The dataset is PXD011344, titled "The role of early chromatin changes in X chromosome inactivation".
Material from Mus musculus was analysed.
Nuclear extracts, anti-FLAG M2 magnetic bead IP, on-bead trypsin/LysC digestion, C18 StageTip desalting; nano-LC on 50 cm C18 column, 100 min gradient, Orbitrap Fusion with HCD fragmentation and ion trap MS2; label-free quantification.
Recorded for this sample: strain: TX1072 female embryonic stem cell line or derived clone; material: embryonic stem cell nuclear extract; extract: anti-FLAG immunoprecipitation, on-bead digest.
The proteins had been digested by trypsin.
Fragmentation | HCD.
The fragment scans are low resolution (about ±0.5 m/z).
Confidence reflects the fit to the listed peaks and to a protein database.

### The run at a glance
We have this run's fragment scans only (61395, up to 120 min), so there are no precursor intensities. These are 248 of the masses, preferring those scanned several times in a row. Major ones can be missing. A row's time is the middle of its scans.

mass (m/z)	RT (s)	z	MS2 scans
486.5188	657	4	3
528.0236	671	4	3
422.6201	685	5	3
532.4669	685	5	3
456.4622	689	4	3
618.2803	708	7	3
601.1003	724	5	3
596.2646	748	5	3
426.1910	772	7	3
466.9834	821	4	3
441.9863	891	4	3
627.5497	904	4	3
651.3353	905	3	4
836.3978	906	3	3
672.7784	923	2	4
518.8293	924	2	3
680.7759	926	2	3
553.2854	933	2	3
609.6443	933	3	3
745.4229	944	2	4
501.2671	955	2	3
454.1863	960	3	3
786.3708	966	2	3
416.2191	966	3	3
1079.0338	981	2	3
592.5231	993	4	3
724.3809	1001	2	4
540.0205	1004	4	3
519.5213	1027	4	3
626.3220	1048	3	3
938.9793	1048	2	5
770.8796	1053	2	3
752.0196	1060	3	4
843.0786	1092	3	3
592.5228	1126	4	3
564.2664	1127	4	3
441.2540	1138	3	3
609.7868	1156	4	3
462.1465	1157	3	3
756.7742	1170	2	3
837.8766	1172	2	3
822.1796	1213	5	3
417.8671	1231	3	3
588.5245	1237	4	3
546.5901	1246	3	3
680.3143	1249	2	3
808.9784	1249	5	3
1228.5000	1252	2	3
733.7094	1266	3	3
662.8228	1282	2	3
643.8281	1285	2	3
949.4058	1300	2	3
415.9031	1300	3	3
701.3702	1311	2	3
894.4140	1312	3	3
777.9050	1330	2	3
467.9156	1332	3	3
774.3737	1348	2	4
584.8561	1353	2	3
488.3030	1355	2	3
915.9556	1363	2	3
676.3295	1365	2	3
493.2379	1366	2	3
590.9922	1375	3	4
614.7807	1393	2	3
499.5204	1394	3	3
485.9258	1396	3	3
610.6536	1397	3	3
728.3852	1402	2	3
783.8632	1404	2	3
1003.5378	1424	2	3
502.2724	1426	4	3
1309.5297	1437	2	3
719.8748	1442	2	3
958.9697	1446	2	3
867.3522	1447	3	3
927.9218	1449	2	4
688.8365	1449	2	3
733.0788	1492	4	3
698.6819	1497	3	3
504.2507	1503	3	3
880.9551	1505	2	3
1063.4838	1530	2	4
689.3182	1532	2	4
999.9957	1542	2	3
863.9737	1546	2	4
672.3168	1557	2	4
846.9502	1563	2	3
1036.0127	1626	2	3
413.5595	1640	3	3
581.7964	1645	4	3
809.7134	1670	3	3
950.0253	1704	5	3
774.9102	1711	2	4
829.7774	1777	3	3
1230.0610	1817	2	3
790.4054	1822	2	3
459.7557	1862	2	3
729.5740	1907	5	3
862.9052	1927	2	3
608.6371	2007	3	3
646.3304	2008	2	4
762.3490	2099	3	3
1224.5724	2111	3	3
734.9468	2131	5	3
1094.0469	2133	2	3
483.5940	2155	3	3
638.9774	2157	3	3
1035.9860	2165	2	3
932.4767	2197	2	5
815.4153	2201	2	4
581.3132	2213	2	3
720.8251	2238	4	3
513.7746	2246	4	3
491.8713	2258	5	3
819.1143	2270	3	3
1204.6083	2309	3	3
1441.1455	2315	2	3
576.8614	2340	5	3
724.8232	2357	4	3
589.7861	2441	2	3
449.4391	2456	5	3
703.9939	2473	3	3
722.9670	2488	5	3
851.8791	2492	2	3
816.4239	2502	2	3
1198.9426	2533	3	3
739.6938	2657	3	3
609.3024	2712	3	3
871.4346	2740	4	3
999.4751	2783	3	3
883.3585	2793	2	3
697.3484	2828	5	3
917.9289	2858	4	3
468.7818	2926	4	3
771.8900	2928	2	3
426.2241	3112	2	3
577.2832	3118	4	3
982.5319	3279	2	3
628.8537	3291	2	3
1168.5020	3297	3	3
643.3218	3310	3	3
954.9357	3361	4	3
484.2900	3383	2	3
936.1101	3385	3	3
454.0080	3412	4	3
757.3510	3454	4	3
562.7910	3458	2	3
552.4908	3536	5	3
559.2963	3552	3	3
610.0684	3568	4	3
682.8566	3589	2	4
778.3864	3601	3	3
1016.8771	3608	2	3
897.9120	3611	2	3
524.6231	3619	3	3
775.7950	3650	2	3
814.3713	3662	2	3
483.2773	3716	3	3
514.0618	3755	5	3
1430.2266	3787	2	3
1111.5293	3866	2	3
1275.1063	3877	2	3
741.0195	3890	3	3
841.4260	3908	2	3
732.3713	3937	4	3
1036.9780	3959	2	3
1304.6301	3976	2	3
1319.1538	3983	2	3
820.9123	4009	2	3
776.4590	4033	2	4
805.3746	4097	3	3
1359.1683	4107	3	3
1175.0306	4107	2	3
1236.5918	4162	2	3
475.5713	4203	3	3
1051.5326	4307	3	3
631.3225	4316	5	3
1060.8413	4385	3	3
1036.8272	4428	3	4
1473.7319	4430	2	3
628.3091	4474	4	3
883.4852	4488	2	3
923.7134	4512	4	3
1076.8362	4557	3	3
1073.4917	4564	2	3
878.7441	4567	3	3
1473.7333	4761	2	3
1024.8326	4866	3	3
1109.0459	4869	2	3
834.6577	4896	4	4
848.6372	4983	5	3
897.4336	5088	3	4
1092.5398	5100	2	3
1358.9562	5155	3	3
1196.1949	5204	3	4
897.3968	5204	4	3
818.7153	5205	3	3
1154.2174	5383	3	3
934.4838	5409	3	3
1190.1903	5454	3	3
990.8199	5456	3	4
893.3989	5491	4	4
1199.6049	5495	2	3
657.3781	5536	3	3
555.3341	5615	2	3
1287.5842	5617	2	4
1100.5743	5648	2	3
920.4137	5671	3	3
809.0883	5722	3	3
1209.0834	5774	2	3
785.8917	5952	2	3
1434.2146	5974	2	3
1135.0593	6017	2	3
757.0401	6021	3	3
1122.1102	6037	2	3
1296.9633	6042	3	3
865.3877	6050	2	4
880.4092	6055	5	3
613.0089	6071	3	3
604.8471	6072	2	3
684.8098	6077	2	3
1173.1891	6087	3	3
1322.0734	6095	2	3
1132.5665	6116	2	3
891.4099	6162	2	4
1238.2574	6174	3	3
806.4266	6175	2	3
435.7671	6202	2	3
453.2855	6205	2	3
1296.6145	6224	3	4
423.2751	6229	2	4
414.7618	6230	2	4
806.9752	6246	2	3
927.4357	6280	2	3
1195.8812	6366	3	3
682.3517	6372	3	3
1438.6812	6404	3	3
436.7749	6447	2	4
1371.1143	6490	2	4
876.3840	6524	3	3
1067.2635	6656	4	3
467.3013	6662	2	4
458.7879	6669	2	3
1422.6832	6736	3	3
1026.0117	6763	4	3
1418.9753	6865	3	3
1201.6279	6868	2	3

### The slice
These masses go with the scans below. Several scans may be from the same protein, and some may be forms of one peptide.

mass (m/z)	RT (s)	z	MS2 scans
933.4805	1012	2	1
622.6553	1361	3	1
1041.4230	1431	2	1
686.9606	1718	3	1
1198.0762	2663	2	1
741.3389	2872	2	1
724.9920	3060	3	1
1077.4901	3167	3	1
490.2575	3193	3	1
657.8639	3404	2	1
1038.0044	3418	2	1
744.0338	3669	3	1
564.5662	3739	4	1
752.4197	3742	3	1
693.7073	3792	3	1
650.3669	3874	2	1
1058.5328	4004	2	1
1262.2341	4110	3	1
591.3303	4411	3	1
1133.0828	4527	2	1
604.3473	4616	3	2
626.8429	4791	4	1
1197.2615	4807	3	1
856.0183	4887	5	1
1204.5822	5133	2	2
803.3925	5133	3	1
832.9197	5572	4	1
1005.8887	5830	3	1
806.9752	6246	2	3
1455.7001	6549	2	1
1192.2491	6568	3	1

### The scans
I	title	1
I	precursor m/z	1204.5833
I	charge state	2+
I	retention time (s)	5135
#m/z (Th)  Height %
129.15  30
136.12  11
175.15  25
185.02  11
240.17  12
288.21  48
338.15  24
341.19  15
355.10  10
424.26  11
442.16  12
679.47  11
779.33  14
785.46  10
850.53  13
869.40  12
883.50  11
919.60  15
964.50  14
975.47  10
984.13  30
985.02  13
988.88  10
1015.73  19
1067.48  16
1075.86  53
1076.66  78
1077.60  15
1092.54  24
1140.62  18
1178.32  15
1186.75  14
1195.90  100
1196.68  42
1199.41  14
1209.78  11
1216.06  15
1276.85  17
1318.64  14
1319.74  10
Fragment assignments: y1 +R = 175.15 | y2 +L = 288.21 | y7 = 779.33 | y8 +A = 850.53 | y9 +N = 964.50 | y10 +Q = 1092.54 | y12 +LL = 1318.64 | y18^2 = 984.13 | y20^2 +PS = 1075.86 | b3 +EKP = 355.10 | b4 +S = 442.16 | b2-H2O = 240.17 | b3-NH3 = 338.15 | b4-H2O = 424.26 | precursor-H2O^2 = 1195.90 | y12 13C = 1319.74
Peptide call: EKPSPSMFGELLQNASTMGDLR (0.90)
Source protein: Ubiquitin carboxyl-terminal hydrolase 54 (Usp54, Q8BL06)

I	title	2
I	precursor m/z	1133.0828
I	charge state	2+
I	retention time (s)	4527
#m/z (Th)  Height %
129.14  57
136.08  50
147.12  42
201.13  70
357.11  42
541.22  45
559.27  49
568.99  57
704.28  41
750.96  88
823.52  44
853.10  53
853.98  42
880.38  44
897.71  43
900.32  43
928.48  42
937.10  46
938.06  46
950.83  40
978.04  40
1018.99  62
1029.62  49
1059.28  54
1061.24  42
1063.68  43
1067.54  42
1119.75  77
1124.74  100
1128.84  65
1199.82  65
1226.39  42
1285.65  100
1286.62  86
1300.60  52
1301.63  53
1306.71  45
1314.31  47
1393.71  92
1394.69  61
Fragment assignments: y1 +K = 147.12 | y9 = 1063.68 | y11 +NE = 1306.71 | y12 +S = 1393.71 | y16^2 = 897.71 | y18^2 +QD = 1018.99 | b3 +DIQ = 357.11 | b5 +DS = 559.27 | b12 = 1301.63 | y1-H2O = 129.14 | b5-H2O = 541.22 | a2 = 201.13 | y12 13C = 1394.69
Peptide call: DIQDSLTVSNEVQTAKEFIK (0.90)
Source protein: F-actin-capping protein subunit alpha-2 (Capza2, P47754)

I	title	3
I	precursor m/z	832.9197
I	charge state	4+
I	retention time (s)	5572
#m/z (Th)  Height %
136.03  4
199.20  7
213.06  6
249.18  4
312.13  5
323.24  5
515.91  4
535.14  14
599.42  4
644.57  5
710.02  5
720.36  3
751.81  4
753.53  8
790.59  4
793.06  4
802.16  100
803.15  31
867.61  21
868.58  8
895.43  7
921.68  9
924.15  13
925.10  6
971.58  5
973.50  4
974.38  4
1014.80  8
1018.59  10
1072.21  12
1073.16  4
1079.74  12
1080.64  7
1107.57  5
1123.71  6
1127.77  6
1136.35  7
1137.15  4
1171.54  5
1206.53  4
Fragment assignments: y9^2 = 515.91 | y12^2 +AGE = 644.57 | y13^2 +M = 710.02 | y15^2 +PS = 802.16 | y15^3 = 535.14 | y16^2 +M = 867.61 | y17^2 +L = 924.15 | y18^2 +V = 973.50 | y20^2 +PD = 1079.74 | y28^3 = 1018.59 | b5 = 599.42 | b8 +PQF = 971.58 | b10 +LS = 1171.54 | y15-H2O^2 = 793.06 | a2 = 249.18 | imm(Y) = 136.03
Peptide call: LYPPQPQFLSPDVLMPSMAGEPYRPPGTSR (0.90)
Source protein: Ubiquitin carboxyl-terminal hydrolase 54 (Usp54, Q8BL06)

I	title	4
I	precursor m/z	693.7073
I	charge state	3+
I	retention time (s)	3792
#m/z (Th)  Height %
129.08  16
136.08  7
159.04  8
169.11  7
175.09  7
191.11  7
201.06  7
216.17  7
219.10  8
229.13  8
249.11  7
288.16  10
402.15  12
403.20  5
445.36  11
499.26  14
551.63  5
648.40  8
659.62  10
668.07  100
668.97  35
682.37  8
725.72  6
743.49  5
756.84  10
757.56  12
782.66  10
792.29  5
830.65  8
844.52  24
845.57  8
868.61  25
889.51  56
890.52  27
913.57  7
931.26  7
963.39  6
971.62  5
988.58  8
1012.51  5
Fragment assignments: y1 +R = 175.09 | y7 = 792.29 | y8 +P = 889.51 | y8^2 = 445.36 | y9 +V = 988.58 | y14^2 = 756.84 | y17^2 +NSF = 931.26 | b2 +M[Oxidation]A = 219.10 | b9 = 963.39 | y9-NH3 = 971.62 | b2-H2O = 201.06 | a2 = 191.11 | y15^2 or b16-H2O^2 = 830.65 | imm(Y) = 136.08 | y8 13C = 890.52
Peptide call: M[Oxidation]ANSFPVLSKVPGYGLQVR (0.99)
Source protein: Pre-mRNA-splicing factor CWC25 homolog (Cwc25, Q9DBF7)

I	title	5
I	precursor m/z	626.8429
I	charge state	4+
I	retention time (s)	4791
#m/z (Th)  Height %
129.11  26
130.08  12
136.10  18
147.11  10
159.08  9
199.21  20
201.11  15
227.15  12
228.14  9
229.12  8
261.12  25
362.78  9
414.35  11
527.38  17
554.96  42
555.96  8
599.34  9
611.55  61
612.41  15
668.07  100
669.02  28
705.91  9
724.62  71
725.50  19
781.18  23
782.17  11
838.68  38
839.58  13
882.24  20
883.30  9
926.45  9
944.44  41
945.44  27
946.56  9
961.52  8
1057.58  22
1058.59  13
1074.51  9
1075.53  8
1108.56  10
Fragment assignments: y1 +K = 147.11 | y2 +N = 261.12 | y9 = 1108.56 | y9^2 = 554.96 | y10^2 +I = 611.55 | y11^2 +L = 668.07 | y12^2 +I = 724.62 | y13^2 +I = 781.18 | y14^2 +D = 838.68 | y15^2 +S = 882.24 | b3 +KVW = 414.35 | b4 +I = 527.38 | b8 = 944.44 | b9 +I = 1057.58 | y1-H2O = 129.11 | b8-H2O = 926.45 | imm(Y) = 136.10 | imm(W) = 159.08 | b8 13C = 945.44 | b9 13C = 1058.59
Peptide call: KVWINTSDIILIGLRDYQDNK (0.99)
Source protein: Eukaryotic translation initiation factor 1A (Eif1a, Q60872)

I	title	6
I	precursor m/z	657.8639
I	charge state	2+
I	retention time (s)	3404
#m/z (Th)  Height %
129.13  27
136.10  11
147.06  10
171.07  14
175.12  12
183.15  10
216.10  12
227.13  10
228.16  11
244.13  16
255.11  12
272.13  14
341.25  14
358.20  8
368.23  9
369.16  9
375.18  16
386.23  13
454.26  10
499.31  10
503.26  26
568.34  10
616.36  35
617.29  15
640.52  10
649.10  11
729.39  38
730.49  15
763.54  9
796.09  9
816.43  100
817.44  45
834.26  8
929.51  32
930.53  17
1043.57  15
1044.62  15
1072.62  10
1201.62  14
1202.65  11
Fragment assignments: y1 +R = 175.12 | y3 +CP = 375.18 | y4 +Q = 503.26 | y5 +I = 616.36 | y6 +L = 729.39 | y7 +S = 816.43 | y8 +L = 929.51 | y11 +GTN = 1201.62 | b2 +IG = 171.07 | b4 +TN = 386.23 | b5 +L = 499.31 | b4-H2O = 368.23 | b4-NH3 = 369.16 | b6-H2O = 568.34 | a3 = 244.13 | y2-NH3 or b3-NH3 = 255.11 | y2 or b3 = 272.13 | y9 or b10 = 1043.57 | precursor-H2O^2 = 649.10 | y5 13C = 617.29 | y6 13C = 730.49 | y7 13C = 817.44 | y8 13C = 930.53 | y11 13C = 1202.65
Peptide call: IGTNLSLIQCPR (0.99)
Source protein: Mitochondrial fission regulator 1 (Mtfr1, Q99MB2)

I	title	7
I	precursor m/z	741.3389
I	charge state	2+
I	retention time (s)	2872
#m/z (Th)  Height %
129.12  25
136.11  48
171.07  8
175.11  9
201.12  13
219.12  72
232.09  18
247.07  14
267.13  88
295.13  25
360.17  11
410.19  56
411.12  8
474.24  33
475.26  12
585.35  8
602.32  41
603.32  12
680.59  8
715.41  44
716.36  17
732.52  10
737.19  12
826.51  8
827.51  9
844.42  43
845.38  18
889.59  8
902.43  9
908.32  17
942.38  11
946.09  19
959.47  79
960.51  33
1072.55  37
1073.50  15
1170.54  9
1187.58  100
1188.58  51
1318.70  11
Fragment assignments: y1 +R = 175.11 | y2 +G = 232.09 | y3 +Q = 360.17 | y4 +N = 474.24 | y5 +Q = 602.32 | y6 +L = 715.41 | y7 +E = 844.42 | y8 +D = 959.47 | y9 +L = 1072.55 | y10 +D = 1187.58 | y11 +M = 1318.70 | b2 +YM = 295.13 | b3 +D = 410.19 | y7-H2O = 826.51 | y7-NH3 = 827.51 | y8-NH3 = 942.38 | y10-NH3 = 1170.54 | a2 = 267.13 | y5-NH3 or y10-H2O^2 = 585.35 | precursor-H2O^2 = 732.52 | b3 13C = 411.12 | y4 13C = 475.26 | y5 13C = 603.32 | y6 13C = 716.36 | y7 13C = 845.38 | y8 13C = 960.51 | y9 13C = 1073.50 | y10 13C = 1188.58
Peptide call: YMDLDELQNQGR (0.99)
Source protein: Ubiquitin carboxyl-terminal hydrolase 54 (Usp54, Q8BL06)

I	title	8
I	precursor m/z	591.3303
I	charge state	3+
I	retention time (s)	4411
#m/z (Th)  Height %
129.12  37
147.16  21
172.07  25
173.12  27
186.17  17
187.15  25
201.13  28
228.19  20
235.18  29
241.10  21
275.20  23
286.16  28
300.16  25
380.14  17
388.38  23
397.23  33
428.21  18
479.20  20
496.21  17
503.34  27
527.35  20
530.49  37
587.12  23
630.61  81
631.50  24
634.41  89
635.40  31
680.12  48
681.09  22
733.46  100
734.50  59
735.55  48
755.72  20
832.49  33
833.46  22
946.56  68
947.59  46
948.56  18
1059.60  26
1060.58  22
Fragment assignments: y1 +K = 147.16 | y2 +K = 275.20 | y3 +L = 388.38 | y4 +D = 503.34 | y5 +M = 634.41 | y6 +V = 733.46 | y7 +V = 832.49 | y8 +N = 946.56 | y9 +L = 1059.60 | y9^2 = 530.49 | y10^2 +L = 587.12 | y11^2 +S = 630.61 | y12^2 +V = 680.12 | b3 +GGG = 172.07 | b4 +N = 286.16 | y1-H2O = 129.12 | b6-NH3 = 496.21 | y6 13C = 734.50 | y7 13C = 833.46 | y8 13C = 947.59 | y9 13C = 1060.58
Peptide call: GGGNQVSLLNVVMDLKK (0.99)
Source protein: Chromodomain-helicase-DNA-binding protein 4 (Chd4, Q6PDQ2)

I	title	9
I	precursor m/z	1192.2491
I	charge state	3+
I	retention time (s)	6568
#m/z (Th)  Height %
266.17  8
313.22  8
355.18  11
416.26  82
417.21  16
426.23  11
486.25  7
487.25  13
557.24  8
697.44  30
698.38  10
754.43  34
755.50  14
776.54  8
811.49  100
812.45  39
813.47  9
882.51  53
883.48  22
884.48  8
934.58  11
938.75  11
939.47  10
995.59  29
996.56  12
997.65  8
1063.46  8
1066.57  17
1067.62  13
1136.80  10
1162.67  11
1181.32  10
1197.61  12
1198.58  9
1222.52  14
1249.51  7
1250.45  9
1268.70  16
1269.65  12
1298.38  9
Fragment assignments: y4 = 416.26 | y5 +A = 487.25 | y7 +PL = 697.44 | y8 +G = 754.43 | y9 +G = 811.49 | y10 +A = 882.51 | y11 +I = 995.59 | y12 +A = 1066.57 | y13 +M = 1197.61 | y14 +A = 1268.70 | y17^2 +PSV = 776.54 | y4 13C = 417.21 | y7 13C = 698.38 | y8 13C = 755.50 | y9 13C = 812.45 | y10 13C = 883.48 | y11 13C = 996.56 | y12 13C = 1067.62 | y13 13C = 1198.58 | y14 13C = 1269.65
Peptide call: LASM[Oxidation]LDSDTEGEGDIGSTINPSVAMAIAGGPLAPGSR at M+1 (0.80); LASMLDSDTEGEGDIGSTINPSVAM[Oxidation]AIAGGPLAPGSR at M+1 (0.05)
These differ only in where the modification sits.
Source protein: Dedicator of cytokinesis protein 6 (Dock6, Q8VDR9)

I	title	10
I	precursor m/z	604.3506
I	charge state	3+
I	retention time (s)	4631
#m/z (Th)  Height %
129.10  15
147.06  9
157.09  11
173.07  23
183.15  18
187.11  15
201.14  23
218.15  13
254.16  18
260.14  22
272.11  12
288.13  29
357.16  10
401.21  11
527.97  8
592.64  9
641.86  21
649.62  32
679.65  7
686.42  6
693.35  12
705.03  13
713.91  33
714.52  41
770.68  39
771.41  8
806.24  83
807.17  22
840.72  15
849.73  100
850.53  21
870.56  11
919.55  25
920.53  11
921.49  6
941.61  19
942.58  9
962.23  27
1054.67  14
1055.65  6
Fragment assignments: y1 +K = 147.06 | y2 +A = 218.15 | y6 = 686.42 | y9 +AAL = 941.61 | y10 +L = 1054.67 | y10^2 = 527.97 | y11^2 +E = 592.64 | y12^2 +N = 649.62 | y13^2 +E = 713.91 | y14^2 +L = 770.68 | y15^2 +A = 806.24 | y16^2 +S = 849.73 | b2 +IS = 201.14 | b3 +A = 272.11 | b12^2 = 641.86 | y1-H2O = 129.10 | y13-H2O^2 = 705.03 | y16-H2O^2 = 840.72 | b2-H2O = 183.15 | b3-H2O = 254.16 | a2 = 173.07 | y8 or b8 = 870.56 | y9 13C = 942.58 | y10 13C = 1055.65
Peptide call: ISALENELAALRAQIAK (0.99)
Source protein: Mitochondrial fission regulator 1 (Mtfr1, Q99MB2)

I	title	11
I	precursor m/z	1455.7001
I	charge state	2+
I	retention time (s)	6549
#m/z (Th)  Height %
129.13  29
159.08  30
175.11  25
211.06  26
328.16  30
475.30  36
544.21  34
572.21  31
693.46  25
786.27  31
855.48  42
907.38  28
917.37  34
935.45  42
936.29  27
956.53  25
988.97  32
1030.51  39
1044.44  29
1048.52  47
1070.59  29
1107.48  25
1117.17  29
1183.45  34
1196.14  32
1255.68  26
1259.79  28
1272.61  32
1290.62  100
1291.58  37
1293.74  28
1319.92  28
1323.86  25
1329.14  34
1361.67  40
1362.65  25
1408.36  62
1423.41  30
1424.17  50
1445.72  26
Fragment assignments: y13 = 1290.62 | y14 +A = 1361.67 | y20^2 = 988.97 | b10 = 935.45 | b11 +L = 1048.52 | y1-H2O = 129.13 | b10-H2O = 917.37 | b11-H2O = 1030.51 | a10 = 907.38 | b10 13C = 936.29 | y13 13C = 1291.58 | y14 13C = 1362.65
Peptide call: EAGCSSETGLLPGSIFAPSGANSLLDMASK (0.60)
Source protein: Pre-mRNA-splicing factor CWC25 homolog (Cwc25, Q9DBF7), if the peptide is right

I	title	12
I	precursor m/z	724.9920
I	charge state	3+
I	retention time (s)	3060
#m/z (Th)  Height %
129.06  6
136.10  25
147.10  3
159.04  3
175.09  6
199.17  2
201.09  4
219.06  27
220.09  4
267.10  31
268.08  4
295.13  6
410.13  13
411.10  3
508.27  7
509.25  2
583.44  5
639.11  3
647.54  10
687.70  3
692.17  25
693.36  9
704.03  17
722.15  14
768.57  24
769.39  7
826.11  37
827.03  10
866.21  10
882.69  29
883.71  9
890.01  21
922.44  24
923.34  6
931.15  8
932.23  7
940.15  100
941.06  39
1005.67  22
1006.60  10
Against scan 7, the neutral mass is about 691.29 Da heavier. Shared peaks include scan 7's b2, b3 and y1.
Fragment assignments: y1 +R = 175.09 | y4 +GFE = 508.27 | y7 +RSD = 866.21 | y10^2 +NQG = 583.44 | y11^2 +Q = 647.54 | y12^2 +L = 704.03 | y13^2 +E = 768.57 | y14^2 +D = 826.11 | y15^2 +L = 882.69 | y16^2 +D = 940.15 | y17^2 +M = 1005.67 | b2 +YM = 295.13 | b3 +D = 410.13 | y6-H2O = 692.17 | y16-H2O^2 = 931.15 | a2 = 267.10 | imm(Y) = 136.10 | b3 13C = 411.10 | y4 13C = 509.25 | y6-H2O 13C = 693.36
Peptide call: YMDLDELQNQGRSDGFER (0.99)
Source protein: Ubiquitin carboxyl-terminal hydrolase 54 (Usp54, Q8BL06)

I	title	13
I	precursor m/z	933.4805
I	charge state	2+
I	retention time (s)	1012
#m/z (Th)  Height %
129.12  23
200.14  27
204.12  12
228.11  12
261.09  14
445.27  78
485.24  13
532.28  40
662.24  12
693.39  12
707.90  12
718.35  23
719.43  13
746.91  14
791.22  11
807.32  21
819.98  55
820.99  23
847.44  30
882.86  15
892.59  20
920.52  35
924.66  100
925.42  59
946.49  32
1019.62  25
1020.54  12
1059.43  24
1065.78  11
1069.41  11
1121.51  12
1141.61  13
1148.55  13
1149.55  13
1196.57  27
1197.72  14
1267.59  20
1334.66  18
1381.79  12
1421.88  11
Fragment assignments: y2 +GK = 204.12 | y3 +G = 261.09 | y5 +PS = 445.27 | y6 +S = 532.28 | y7 +W = 718.35 | y8 +E = 847.44 | y9 +V = 946.49 | y10 +I = 1059.43 | y11 +H = 1196.57 | y12 +A = 1267.59 | y13 +N = 1381.79 | y15^2 +KE = 819.98 | b2 +NI = 228.11 | b4 +KE = 485.24 | b7 +NAH = 807.32 | b8 +I = 920.52 | b9 +V = 1019.62 | b10 +E = 1148.55 | b11 +W = 1334.66 | y1-H2O = 129.12 | y14-H2O^2 = 746.91 | a2 = 200.14 | precursor-H2O^2 = 924.66 | y7 13C = 719.43 | b9 13C = 1020.54 | y11 13C = 1197.72
Peptide call: NIKENAHIVEWSPSGGK (0.99)
Source protein: p21-activated protein kinase-interacting protein 1 (Pak1ip1, Q9DCE5)

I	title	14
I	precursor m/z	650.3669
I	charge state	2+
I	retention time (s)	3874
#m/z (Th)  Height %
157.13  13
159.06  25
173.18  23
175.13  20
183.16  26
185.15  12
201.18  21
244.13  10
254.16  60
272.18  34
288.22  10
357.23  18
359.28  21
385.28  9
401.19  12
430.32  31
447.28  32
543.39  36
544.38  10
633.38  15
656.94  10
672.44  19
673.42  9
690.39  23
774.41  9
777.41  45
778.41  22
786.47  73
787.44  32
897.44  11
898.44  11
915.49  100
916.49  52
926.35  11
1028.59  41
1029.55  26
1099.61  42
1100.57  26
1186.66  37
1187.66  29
Relative to scan 10, the neutral mass is about 511.31 Da lighter. Recurring here: scan 10's b2 and b3. Moved by the same mass: that scan's y6 to 175.13 (y1 here), y9 to 430.32 (y4 here), y10 to 543.39 (y5 here).
Fragment assignments: y1 +R = 175.13 | y2 +L = 288.22 | y3 +A = 359.28 | y4 +A = 430.32 | y5 +L = 543.39 | y6 +E = 672.44 | y7 +N = 786.47 | y8 +E = 915.49 | y9 +L = 1028.59 | y10 +A = 1099.61 | y11 +S = 1186.66 | b2 +IS = 201.18 | b3 +A = 272.18 | b4 +L = 385.28 | y1-H2O = 157.13 | y8-H2O = 897.44 | y8-NH3 = 898.44 | b2-H2O = 183.16 | b3-H2O = 254.16 | a2 = 173.18 | a3 = 244.13 | a4 = 357.23 | y5 13C = 544.38 | y6 13C = 673.42 | y7 13C = 787.44 | y8 13C = 916.49 | y9 13C = 1029.55 | y10 13C = 1100.57 | y11 13C = 1187.66
Peptide call: ISALENELAALR (0.99)
Source protein: Mitochondrial fission regulator 1 (Mtfr1, Q99MB2)

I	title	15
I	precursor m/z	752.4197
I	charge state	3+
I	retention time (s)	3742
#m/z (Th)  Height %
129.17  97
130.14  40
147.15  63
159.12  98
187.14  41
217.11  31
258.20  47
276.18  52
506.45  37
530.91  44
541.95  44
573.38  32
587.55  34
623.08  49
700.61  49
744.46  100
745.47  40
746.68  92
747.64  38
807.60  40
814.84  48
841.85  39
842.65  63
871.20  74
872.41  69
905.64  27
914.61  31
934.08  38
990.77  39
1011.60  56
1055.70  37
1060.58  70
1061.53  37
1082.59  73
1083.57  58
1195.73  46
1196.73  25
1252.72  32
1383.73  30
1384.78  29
Fragment assignments: y1 +K = 147.15 | y2 +E = 276.18 | y5 +PSL = 573.38 | y7 +GN = 744.46 | y10 +GMK = 1060.58 | y10^2 = 530.91 | y11^2 +L = 587.55 | y12^2 +A = 623.08 | b9 = 1011.60 | b9^2 = 506.45 | b10 +A = 1082.59 | b10^2 = 541.95 | b11 +L = 1195.73 | b12 +G = 1252.72 | b13 +M = 1383.73 | b16^2 +KGN = 841.85 | b18^2 +PS = 934.08 | b19^2 +L = 990.77 | y1-H2O = 129.17 | precursor-H2O^3 = 746.68 | y7 13C = 745.47 | y10 13C = 1061.53 | b10 13C = 1083.57 | b11 13C = 1196.73 | b13 13C = 1384.78
Peptide call: LSVLRAELEALGMKGNPSLEK (0.99)
Source protein: HIRA-interacting protein 3 (Hirip3, Q8BLH7)

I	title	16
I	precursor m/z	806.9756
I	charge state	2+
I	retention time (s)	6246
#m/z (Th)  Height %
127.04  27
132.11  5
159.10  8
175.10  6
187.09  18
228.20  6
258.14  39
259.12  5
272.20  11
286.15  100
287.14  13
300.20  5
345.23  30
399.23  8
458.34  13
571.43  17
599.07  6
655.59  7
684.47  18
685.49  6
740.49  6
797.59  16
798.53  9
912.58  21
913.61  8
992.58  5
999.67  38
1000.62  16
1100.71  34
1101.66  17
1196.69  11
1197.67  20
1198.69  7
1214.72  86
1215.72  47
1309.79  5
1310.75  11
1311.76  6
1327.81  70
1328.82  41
Fragment assignments: y1 +R = 175.10 | y3 +GL = 345.23 | y4 +I = 458.34 | y5 +L = 571.43 | y6 +I = 684.47 | y7 +I = 797.59 | y8 +D = 912.58 | y9 +S = 999.67 | y10 +T = 1100.71 | y11 +N = 1214.72 | y12 +I = 1327.81 | b2 +VW = 286.15 | b3 +I = 399.23 | y11-H2O = 1196.69 | y11-NH3 = 1197.67 | y11-H2O^2 = 599.07 | y12-H2O = 1309.79 | y12-NH3 = 1310.75 | y12-H2O^2 = 655.59 | a2 = 258.14 | imm(W) = 159.10 | y6 13C = 685.49 | y7 13C = 798.53 | y8 13C = 913.61 | y9 13C = 1000.62 | y10 13C = 1101.66 | y11-NH3 13C = 1198.69 | y11 13C = 1215.72 | y12-NH3 13C = 1311.76 | y12 13C = 1328.82
Peptide call: VWINTSDIILIGLR (0.99)
Source protein: Eukaryotic translation initiation factor 1A (Eif1a, Q60872)

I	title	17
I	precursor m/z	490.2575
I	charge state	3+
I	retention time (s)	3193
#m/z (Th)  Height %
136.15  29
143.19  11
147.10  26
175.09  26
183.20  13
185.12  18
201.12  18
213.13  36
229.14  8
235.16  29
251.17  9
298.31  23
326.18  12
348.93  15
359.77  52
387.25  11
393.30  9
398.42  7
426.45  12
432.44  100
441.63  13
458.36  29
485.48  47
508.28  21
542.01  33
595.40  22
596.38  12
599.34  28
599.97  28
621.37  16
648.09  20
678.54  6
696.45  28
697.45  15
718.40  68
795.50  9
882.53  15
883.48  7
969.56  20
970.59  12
Fragment assignments: y4 = 458.36 | y5 +H = 595.40 | y5^2 = 298.31 | y6 +T = 696.45 | y6^2 = 348.93 | y7 +V = 795.50 | y7^2 = 398.42 | y8 +S = 882.53 | y9 +S = 969.56 | y9^2 = 485.48 | y11^2 +DL = 599.34 | y12^3 +P = 432.44 | y6-H2O = 678.54 | a2 = 147.10 | b2 or y1 = 175.09 | y10^2 or b11^2 = 542.01 | y12^2 or b13^2 = 648.09 | y6 13C = 697.45 | y8 13C = 883.48 | y9 13C = 970.59
Peptide call: ACPDLSSVTHAIVR (0.99)
Source protein: HIRA-interacting protein 3 (Hirip3, Q8BLH7)

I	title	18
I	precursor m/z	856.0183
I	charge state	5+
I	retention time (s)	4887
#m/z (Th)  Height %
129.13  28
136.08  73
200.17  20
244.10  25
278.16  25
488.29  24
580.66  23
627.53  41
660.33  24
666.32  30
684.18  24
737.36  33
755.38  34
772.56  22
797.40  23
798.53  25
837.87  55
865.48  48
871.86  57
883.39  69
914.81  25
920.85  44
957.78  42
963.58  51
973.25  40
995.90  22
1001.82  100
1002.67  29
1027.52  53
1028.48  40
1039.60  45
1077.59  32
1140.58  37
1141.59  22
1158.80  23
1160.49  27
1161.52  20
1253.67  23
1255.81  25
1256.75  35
Fragment assignments: y5 = 488.29 | y7 +GD = 660.33 | y8 +H = 797.40 | y10 +TE = 1027.52 | y11 +I = 1140.58 | y12 +L = 1253.67 | y12^2 = 627.53 | y15^2 +DQV = 798.53 | y18^2 +GYE = 973.25 | y21^3 +KIE = 772.56 | y23^3 +PV = 837.87 | y24^3 +T = 871.86 | y25^3 +F = 920.85 | y26^3 +Q = 963.58 | y27^3 +D = 1001.82 | y28^3 +L = 1039.60 | b7 = 684.18 | b8 +A = 755.38 | b9 +Q = 883.39 | b11 +YN = 1160.49 | b11^2 = 580.66 | y1-H2O = 129.13 | b7-H2O = 666.32 | b8-H2O = 737.36 | y25-H2O^3 or y25-NH3^3 = 914.81 | imm(Y) = 136.08 | y10 13C = 1028.48 | y11 13C = 1141.59 | b11 13C = 1161.52
Peptide call: EGAAHAFAQYNLDQFTPVKIEGYEDQVLITEHGDLGNGK at M+1 (0.65); EGAAHAFAQYNLDQFTPVKIEGYEDQ[Deamidated]VLITEHGDLGNGK (0.10); EGAAHAFAQYNLDQ[Deamidated]FTPVKIEGYEDQVLITEHGDLGNGK (0.05)
Source protein: F-actin-capping protein subunit alpha-2 (Capza2, P47754), if the peptide is right

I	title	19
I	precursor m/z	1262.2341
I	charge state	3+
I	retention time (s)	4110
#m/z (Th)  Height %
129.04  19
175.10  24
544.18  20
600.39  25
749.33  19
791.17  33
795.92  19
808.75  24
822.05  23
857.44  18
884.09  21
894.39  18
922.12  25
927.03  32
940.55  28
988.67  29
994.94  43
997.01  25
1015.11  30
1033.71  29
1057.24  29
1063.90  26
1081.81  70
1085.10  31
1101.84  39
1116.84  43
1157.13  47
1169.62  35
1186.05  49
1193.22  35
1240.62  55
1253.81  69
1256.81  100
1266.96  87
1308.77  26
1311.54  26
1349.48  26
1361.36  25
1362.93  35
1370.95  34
Fragment assignments: -
Peptide call: unknown

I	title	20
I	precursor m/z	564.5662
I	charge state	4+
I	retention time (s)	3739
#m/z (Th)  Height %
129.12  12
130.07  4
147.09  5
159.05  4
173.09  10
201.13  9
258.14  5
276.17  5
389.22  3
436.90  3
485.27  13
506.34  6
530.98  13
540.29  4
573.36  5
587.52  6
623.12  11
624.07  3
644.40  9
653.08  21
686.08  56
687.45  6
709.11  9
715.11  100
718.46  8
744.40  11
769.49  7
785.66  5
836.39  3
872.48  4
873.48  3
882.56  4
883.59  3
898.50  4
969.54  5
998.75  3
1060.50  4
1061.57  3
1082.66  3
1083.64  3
Same neutral mass as scan 15, in a different charge state and at about the same time. The peaks in common include that scan's b10, y1, y2, y5, y7, y10, y10^2 and y11^2.
Fragment assignments: y1 +K = 147.09 | y2 +E = 276.17 | y3 +L = 389.22 | y5 +PS = 573.36 | y7 +GN = 744.40 | y8 +K = 872.48 | y8^2 = 436.90 | y10 +GM = 1060.50 | y10^2 = 530.98 | y11^2 +L = 587.52 | y18^3 = 653.08 | y19^3 +V = 686.08 | y20^3 +S = 715.11 | b2 +LS = 201.13 | b7 = 769.49 | b8 +L = 882.56 | b9^2 +E = 506.34 | b10 +A = 1082.66 | y1-H2O = 129.12 | y2-H2O = 258.14 | y18-H2O^2 = 969.54 | a2 = 173.09 | y12^2 or b18^3 = 623.12 | y20-H2O^3 or y20-NH3^3 = 709.11 | b8 13C = 883.59 | y10 13C = 1061.57
Peptide call: LSVLRAELEALGMKGNPSLEK (0.99)
Source protein: HIRA-interacting protein 3 (Hirip3, Q8BLH7)

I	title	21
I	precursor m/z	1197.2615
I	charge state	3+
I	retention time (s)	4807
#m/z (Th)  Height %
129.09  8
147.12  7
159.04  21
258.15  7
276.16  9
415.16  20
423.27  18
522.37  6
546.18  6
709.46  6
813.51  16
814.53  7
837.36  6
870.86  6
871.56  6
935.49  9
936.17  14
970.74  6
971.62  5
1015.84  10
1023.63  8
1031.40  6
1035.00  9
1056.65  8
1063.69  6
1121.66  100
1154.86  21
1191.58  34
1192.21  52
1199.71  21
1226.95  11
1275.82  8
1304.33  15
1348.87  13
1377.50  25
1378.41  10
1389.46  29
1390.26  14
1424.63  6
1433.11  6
Fragment assignments: y1 +K = 147.12 | y2 +E = 276.16 | y3 +F = 423.27 | y4 +V = 522.37 | y6 +KY = 813.51 | y15^2 = 935.49 | y23^2 = 1348.87 | y24^2 +G = 1377.50 | y26^3 +YQ = 1015.84 | b3 +LDW = 415.16 | b4 +M = 546.18 | b5 +Y = 709.46 | b6 +Q = 837.36 | b18^2 = 1063.69 | b21^2 +LGR = 1226.95 | b24^2 +PID = 1389.46 | b27^3 +KYV = 1056.65 | y1-H2O = 129.09 | y2-H2O = 258.15 | b9-NH3 = 1031.40 | y28^3 or y9-NH3 = 1121.66 | precursor-H2O^3 = 1191.58 | imm(W) = 159.04 | y6 13C = 814.53
Peptide call: LDWMYQGPGGMVNRDEYLLGRPIDKYVFEK (0.90)
Source protein: Pre-mRNA-splicing factor CWC25 homolog (Cwc25, Q9DBF7)

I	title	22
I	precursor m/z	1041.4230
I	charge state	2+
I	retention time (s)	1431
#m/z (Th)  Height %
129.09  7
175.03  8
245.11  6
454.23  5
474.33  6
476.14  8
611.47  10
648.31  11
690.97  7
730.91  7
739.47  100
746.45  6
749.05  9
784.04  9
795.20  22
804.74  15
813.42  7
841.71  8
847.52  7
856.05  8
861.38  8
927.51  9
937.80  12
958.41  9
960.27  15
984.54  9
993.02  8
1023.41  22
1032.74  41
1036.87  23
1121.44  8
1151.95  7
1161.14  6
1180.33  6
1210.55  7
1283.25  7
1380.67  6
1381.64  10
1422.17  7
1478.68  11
Fragment assignments: y1 +R = 175.03 | y5 = 648.31 | y13 = 1380.67 | y13^2 = 690.97 | y14^2 +P = 739.47 | y16^2 +DE = 861.38 | y18^2 +DM = 984.54 | b4 = 476.14 | y2-NH3 = 245.11 | y6-NH3 = 746.45 | y10-H2O = 1121.44 | precursor-H2O^2 = 1032.74
Peptide call: NDMDEPPSGDFGGDEEKSR (0.90)
Source protein: Chromodomain-helicase-DNA-binding protein 4 (Chd4, Q6PDQ2)

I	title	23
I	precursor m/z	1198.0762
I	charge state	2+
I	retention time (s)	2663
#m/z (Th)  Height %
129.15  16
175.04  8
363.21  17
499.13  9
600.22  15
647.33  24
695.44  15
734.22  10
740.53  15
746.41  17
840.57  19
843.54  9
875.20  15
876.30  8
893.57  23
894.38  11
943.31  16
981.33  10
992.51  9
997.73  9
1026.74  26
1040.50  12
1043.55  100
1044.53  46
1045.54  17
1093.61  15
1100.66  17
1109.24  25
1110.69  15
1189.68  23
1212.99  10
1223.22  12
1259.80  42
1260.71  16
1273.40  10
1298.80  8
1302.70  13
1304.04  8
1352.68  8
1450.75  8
Fragment assignments: y3 +SEK = 363.21 | y6 +GNI = 647.33 | y7 +V = 746.41 | y8 +F = 893.57 | y9 +V = 992.51 | y10 +T = 1093.61 | b5 = 600.22 | b7 +EN = 843.54 | b10 +CGP = 1100.66 | b12 +TT = 1302.70 | y1-H2O = 129.15 | y8 13C = 894.38
Peptide call: LKENDENCGPTTTVFVGNISEK (0.90)
Source protein: RNA-binding protein 25 (Rbm25, B2RY56)

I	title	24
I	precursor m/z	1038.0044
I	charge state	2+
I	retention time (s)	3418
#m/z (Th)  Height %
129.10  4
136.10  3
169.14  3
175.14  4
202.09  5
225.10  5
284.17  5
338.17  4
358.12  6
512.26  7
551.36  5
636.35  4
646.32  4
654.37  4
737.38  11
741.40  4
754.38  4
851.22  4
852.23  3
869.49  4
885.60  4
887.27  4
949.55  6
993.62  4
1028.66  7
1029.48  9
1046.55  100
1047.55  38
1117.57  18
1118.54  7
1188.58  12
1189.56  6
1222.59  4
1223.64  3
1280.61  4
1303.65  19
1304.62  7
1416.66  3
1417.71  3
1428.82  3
Fragment assignments: y1 +R = 175.14 | y2 +Y = 338.17 | y4 +NV = 551.36 | y6 +SV = 737.38 | y8 +PD = 949.55 | y9 +P = 1046.55 | y10 +A = 1117.57 | y11 +A = 1188.58 | y12 +D = 1303.65 | y13 +L = 1416.66 | b2 +NS = 202.09 | b13 = 1223.64 | y9-H2O = 1028.66 | b4-H2O = 358.12 | b8-H2O = 754.38 | b9-H2O = 869.49 | imm(Y) = 136.10 | y9 13C = 1047.55 | y10 13C = 1118.54 | y11 13C = 1189.56 | y12 13C = 1304.62 | y13 13C = 1417.71
Peptide call: NSSSPVSLDAAPPDSVNVYR (0.99)
Source protein: Ubiquitin carboxyl-terminal hydrolase 54 (Usp54, Q8BL06)

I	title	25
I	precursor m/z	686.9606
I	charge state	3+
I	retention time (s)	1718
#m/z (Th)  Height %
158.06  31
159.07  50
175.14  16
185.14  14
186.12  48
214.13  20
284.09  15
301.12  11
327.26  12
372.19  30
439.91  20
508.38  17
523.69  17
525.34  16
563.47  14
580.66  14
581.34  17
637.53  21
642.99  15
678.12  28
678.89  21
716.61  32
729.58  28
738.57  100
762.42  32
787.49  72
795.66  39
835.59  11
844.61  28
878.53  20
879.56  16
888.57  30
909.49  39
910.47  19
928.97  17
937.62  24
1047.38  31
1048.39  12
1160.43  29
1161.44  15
Fragment assignments: y1 +R = 175.14 | y7 = 878.53 | y7^2 = 439.91 | y14^2 = 787.49 | y15^2 +N = 844.61 | y15^3 = 563.47 | y16^2 +W = 937.62 | b2 +NA = 186.12 | b3 +W = 372.19 | y15-H3PO4^2 = 795.66 | y15-H2O^2 = 835.59 | y16-H3PO4^2 = 888.57 | a2 = 158.06 | y14-H3PO4^2 or y13^2 = 738.57 | imm(W) = 159.07
Peptide call: NAWNPSGEGTS[Phospho]PGETYRR (0.75)
Source protein: HIRA-interacting protein 3 (Hirip3, Q8BLH7), if the peptide is right

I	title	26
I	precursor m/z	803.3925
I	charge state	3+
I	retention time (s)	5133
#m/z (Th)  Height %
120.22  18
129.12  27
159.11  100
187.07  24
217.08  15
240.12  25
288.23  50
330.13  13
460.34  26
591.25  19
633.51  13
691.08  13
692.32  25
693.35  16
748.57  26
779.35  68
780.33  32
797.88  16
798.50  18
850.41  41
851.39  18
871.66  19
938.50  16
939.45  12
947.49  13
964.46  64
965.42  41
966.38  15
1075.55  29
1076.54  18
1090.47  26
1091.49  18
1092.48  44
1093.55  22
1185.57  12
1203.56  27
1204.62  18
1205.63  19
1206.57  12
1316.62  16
The same neutral mass as scan 1, in a different charge state and at about the same time. Recurring here: that scan's y2, y7, y8, y9 and y10.
Fragment assignments: y2 +LR = 288.23 | y4 +GD = 460.34 | y5 +M = 591.25 | y6 +T = 692.32 | y7 +S = 779.35 | y8 +A = 850.41 | y9 +N = 964.46 | y10 +Q = 1092.48 | y11 +L = 1205.63 | b10 = 1090.47 | b11 +L = 1203.56 | b12 +L = 1316.62 | y9-NH3 = 947.49 | b2-H2O = 240.12 | b11-H2O = 1185.57 | imm(F) = 120.22 | y7 13C = 780.33 | y8 13C = 851.39 | y9 13C = 965.42 | b10 13C = 1091.49 | y10 13C = 1093.55 | b11 13C = 1204.62 | y11 13C = 1206.57
Peptide call: EKPSPSMFGELLQNASTMGDLR (0.99)
Source protein: Ubiquitin carboxyl-terminal hydrolase 54 (Usp54, Q8BL06)

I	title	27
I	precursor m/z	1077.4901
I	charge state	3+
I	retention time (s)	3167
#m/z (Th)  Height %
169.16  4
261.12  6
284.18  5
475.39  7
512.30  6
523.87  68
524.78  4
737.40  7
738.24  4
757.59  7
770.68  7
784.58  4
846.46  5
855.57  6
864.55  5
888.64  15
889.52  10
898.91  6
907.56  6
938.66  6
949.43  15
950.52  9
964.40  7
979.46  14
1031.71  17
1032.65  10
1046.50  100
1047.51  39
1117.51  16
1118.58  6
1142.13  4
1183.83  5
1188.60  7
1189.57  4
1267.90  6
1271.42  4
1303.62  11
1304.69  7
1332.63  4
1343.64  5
Relative to scan 24, this peptide measures about 1155.45 Da heavier. Shared peaks include that scan's y6, y8, y9, y10, y11 and y12.
Fragment assignments: y6 = 737.40 | y8 +PD = 949.43 | y8^2 = 475.39 | y9 +P = 1046.50 | y9^2 = 523.87 | y10 +A = 1117.51 | y11 +A = 1188.60 | y12 +D = 1303.62 | y24^2 = 1267.90 | y25^3 +E = 888.64 | b2 +ME = 261.12 | b16^2 = 864.55 | b18^2 +SL = 964.40 | b17-H2O^2 = 898.91 | y6 13C = 738.24 | y8 13C = 950.52 | y9 13C = 1047.51 | y10 13C = 1118.58 | y11 13C = 1189.57 | y12 13C = 1304.69
Peptide call: MESGYESSERNSSSPVSLDAAPPDSVNVYR (0.90)
Source protein: Ubiquitin carboxyl-terminal hydrolase 54 (Usp54, Q8BL06)

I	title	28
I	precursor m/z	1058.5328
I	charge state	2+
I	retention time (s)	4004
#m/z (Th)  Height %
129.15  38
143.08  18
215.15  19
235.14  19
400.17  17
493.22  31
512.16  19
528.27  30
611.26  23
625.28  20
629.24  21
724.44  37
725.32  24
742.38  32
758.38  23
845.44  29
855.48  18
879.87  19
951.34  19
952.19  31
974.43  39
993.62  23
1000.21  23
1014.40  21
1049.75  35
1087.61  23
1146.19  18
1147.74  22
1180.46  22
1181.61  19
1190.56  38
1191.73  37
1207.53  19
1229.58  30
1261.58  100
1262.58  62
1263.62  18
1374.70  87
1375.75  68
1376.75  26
Fragment assignments: y4 = 493.22 | y6 +HQ = 758.38 | y7 +S = 845.44 | y8 +E = 974.43 | y9 +I = 1087.61 | y10 +C = 1190.56 | y11 +A = 1261.58 | y12 +I = 1374.70 | y17^2 = 951.34 | b2 +VD = 215.15 | b4 +GQ = 400.17 | b5 +Q = 528.27 | b6 +T = 629.24 | b7 +I = 742.38 | b8 +I = 855.48 | y1-H2O = 129.15 | y18-H2O^2 = 1000.21 | b6-H2O = 611.26 | b7-H2O = 724.44 | precursor-H2O^2 = 1049.75 | y11 13C = 1262.58 | y12 13C = 1375.75
Peptide call: VDGQQTIIACIESHQFQAK (0.99)
Source protein: F-actin-capping protein subunit alpha-2 (Capza2, P47754)

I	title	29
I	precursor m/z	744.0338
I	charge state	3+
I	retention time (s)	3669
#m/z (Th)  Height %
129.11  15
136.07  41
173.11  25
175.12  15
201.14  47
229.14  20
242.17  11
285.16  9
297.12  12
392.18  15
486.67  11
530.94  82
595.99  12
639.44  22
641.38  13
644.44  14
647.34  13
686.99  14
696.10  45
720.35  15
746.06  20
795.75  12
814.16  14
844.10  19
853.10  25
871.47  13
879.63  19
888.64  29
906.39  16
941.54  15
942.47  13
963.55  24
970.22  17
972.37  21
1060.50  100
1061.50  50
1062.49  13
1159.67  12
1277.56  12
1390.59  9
Fragment assignments: y1 +R = 175.12 | y6 = 720.35 | y8 +SV = 906.39 | y9 +G = 963.55 | y10 +P = 1060.50 | y10^2 = 530.94 | y11 +V = 1159.67 | b2 +SI = 201.14 | a2 = 173.11 | b10 or y19^2 = 972.37 | y10 13C = 1061.50
Peptide call: SISSSNPDLAVVPGSVDDEVSR (0.90)
Source protein: Dedicator of cytokinesis protein 6 (Dock6, Q8VDR9)

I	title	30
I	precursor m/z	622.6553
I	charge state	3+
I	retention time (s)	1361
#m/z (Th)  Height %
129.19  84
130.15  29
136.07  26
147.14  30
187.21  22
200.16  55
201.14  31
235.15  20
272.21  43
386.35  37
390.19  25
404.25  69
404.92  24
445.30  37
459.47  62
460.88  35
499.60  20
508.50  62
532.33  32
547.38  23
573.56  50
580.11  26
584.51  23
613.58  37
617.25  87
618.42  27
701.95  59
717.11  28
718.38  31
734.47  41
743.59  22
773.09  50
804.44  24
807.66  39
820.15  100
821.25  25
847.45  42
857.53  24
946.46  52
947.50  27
The same neutral mass as scan 13, in a different charge state, but 6 min later. Recurring here: scan 13's y5, y6, y7, y8, y9 and y15^2.
Fragment assignments: y1 +K = 147.14 | y5 = 445.30 | y6 +S = 532.33 | y7 +W = 718.38 | y8 +E = 847.45 | y9 +V = 946.46 | y15^2 = 820.15 | y15^3 = 547.38 | b7^2 = 404.25 | b8^2 +I = 460.88 | y1-H2O = 129.19 | y2-NH3 = 187.21 | a2 = 200.16 | y9 13C = 947.50
Peptide call: NIKENAHIVEWSPSGGK (0.99)
Source protein: p21-activated protein kinase-interacting protein 1 (Pak1ip1, Q9DCE5)

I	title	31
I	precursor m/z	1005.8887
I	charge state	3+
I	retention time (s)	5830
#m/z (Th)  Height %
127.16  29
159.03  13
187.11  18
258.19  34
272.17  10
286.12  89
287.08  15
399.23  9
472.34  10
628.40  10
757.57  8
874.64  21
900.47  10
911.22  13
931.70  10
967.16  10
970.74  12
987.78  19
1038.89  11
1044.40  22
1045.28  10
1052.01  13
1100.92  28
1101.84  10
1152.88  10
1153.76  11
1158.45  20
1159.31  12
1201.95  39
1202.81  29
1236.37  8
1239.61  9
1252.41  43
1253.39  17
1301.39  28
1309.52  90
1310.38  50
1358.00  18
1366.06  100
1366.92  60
Fragment assignments: y3^2 +ILK = 187.11 | y4 +V = 472.34 | y8 = 900.47 | y15^2 = 874.64 | y17^2 +LI = 987.78 | y18^2 +I = 1044.40 | y19^2 +I = 1100.92 | y20^2 +D = 1158.45 | y21^2 +S = 1201.95 | y22^2 +T = 1252.41 | y23^2 +N = 1309.52 | y24^2 +I = 1366.06 | b2 +VW = 286.12 | b3 +I = 399.23 | a2 = 258.19 | imm(W) = 159.03
Peptide call: VWINTSDIILIGLRDYQDNKADVILK (0.90)
Source protein: Eukaryotic translation initiation factor 1A (Eif1a, Q60872)

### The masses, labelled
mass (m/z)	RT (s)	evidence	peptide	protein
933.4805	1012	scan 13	NIKENAHIVEWSPSGGK	Pak1ip1
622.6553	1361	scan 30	NIKENAHIVEWSPSGGK	Pak1ip1
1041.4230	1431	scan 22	NDMDEPPSGDFGGDEEKSR	Chd4
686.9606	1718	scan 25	NAWNPSGEGTS[Phospho]PGETYRR (uncertain)	Hirip3, if the peptide is right
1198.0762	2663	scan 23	LKENDENCGPTTTVFVGNISEK	Rbm25
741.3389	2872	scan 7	YMDLDELQNQGR	Usp54
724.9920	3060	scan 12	YMDLDELQNQGRSDGFER	Usp54
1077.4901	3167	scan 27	MESGYESSERNSSSPVSLDAAPPDSVNVYR	Usp54
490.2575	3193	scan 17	ACPDLSSVTHAIVR	Hirip3
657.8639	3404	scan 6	IGTNLSLIQCPR	Mtfr1
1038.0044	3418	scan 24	NSSSPVSLDAAPPDSVNVYR	Usp54
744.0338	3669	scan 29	SISSSNPDLAVVPGSVDDEVSR	Dock6
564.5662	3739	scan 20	LSVLRAELEALGMKGNPSLEK	Hirip3
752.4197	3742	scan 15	LSVLRAELEALGMKGNPSLEK	Hirip3
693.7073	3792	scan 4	M[Oxidation]ANSFPVLSKVPGYGLQVR	Cwc25
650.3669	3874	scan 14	ISALENELAALR	Mtfr1
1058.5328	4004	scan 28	VDGQQTIIACIESHQFQAK	Capza2
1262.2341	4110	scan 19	no label	-
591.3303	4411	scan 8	GGGNQVSLLNVVMDLKK	Chd4
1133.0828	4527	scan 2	DIQDSLTVSNEVQTAKEFIK	Capza2
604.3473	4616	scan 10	ISALENELAALRAQIAK	Mtfr1
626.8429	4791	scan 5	KVWINTSDIILIGLRDYQDNK	Eif1a
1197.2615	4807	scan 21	LDWMYQGPGGMVNRDEYLLGRPIDKYVFEK	Cwc25
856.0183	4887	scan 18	EGAAHAFAQYNLDQFTPVKIEGYEDQVLITEHGDLGNGK at M+1 (uncertain)	Capza2, if the peptide is right
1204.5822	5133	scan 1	EKPSPSMFGELLQNASTMGDLR	Usp54
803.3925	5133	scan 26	EKPSPSMFGELLQNASTMGDLR	Usp54
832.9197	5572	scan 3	LYPPQPQFLSPDVLMPSMAGEPYRPPGTSR	Usp54
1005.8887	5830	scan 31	VWINTSDIILIGLRDYQDNKADVILK	Eif1a
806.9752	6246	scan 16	VWINTSDIILIGLR	Eif1a
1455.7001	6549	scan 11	EAGCSSETGLLPGSIFAPSGANSLLDMASK (uncertain)	Cwc25, if the peptide is right
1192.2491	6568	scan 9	LASM[Oxidation]LDSDTEGEGDIGSTINPSVAMAIAGGPLAPGSR at M+1 (site uncertain)	Dock6

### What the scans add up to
- Scans 1, 3, 7, 12, 24, 26 and 27: 6 peptides of Ubiquitin carboxyl-terminal hydrolase 54 (Usp54, Q8BL06). These scans cover residues 202-223, 600-629, 720-737 and 1377-1406 of its 1588 residues.
- Scans 2 and 28: 2 peptides of F-actin-capping protein subunit alpha-2 (Capza2, P47754). These scans cover residues 148-166 and 211-230 of its 286 residues. Scan 18 may belong here too.
- Scans 4 and 21: 2 peptides of Pre-mRNA-splicing factor CWC25 homolog (Cwc25, Q9DBF7). These scans cover residues 70-99 and 214-232 of its 416 residues. Scan 11 may belong here too.
- Scans 5, 16 and 31: 3 peptides of Eukaryotic translation initiation factor 1A (Eif1a, Q60872). These scans cover residues 68-94 of its 144 residues.
- Scans 6, 10 and 14: 3 peptides of Mitochondrial fission regulator 1 (Mtfr1, Q99MB2). These scans cover residues 40-51 and 143-159 of its 328 residues.
- Scans 8 and 22: 2 peptides of Chromodomain-helicase-DNA-binding protein 4 (Chd4, Q6PDQ2). These scans cover residues 571-589 and 994-1010 of its 1915 residues.
- Scans 9 and 29: 2 peptides of Dedicator of cytokinesis protein 6 (Dock6, Q8VDR9). These scans cover residues 878-899 and 1225-1261 of its 2080 residues.
- Scans 15, 17 and 20: 2 peptides of HIRA-interacting protein 3 (Hirip3, Q8BLH7). These scans cover residues 17-30 and 501-521 of its 601 residues. Scan 25 may belong here too.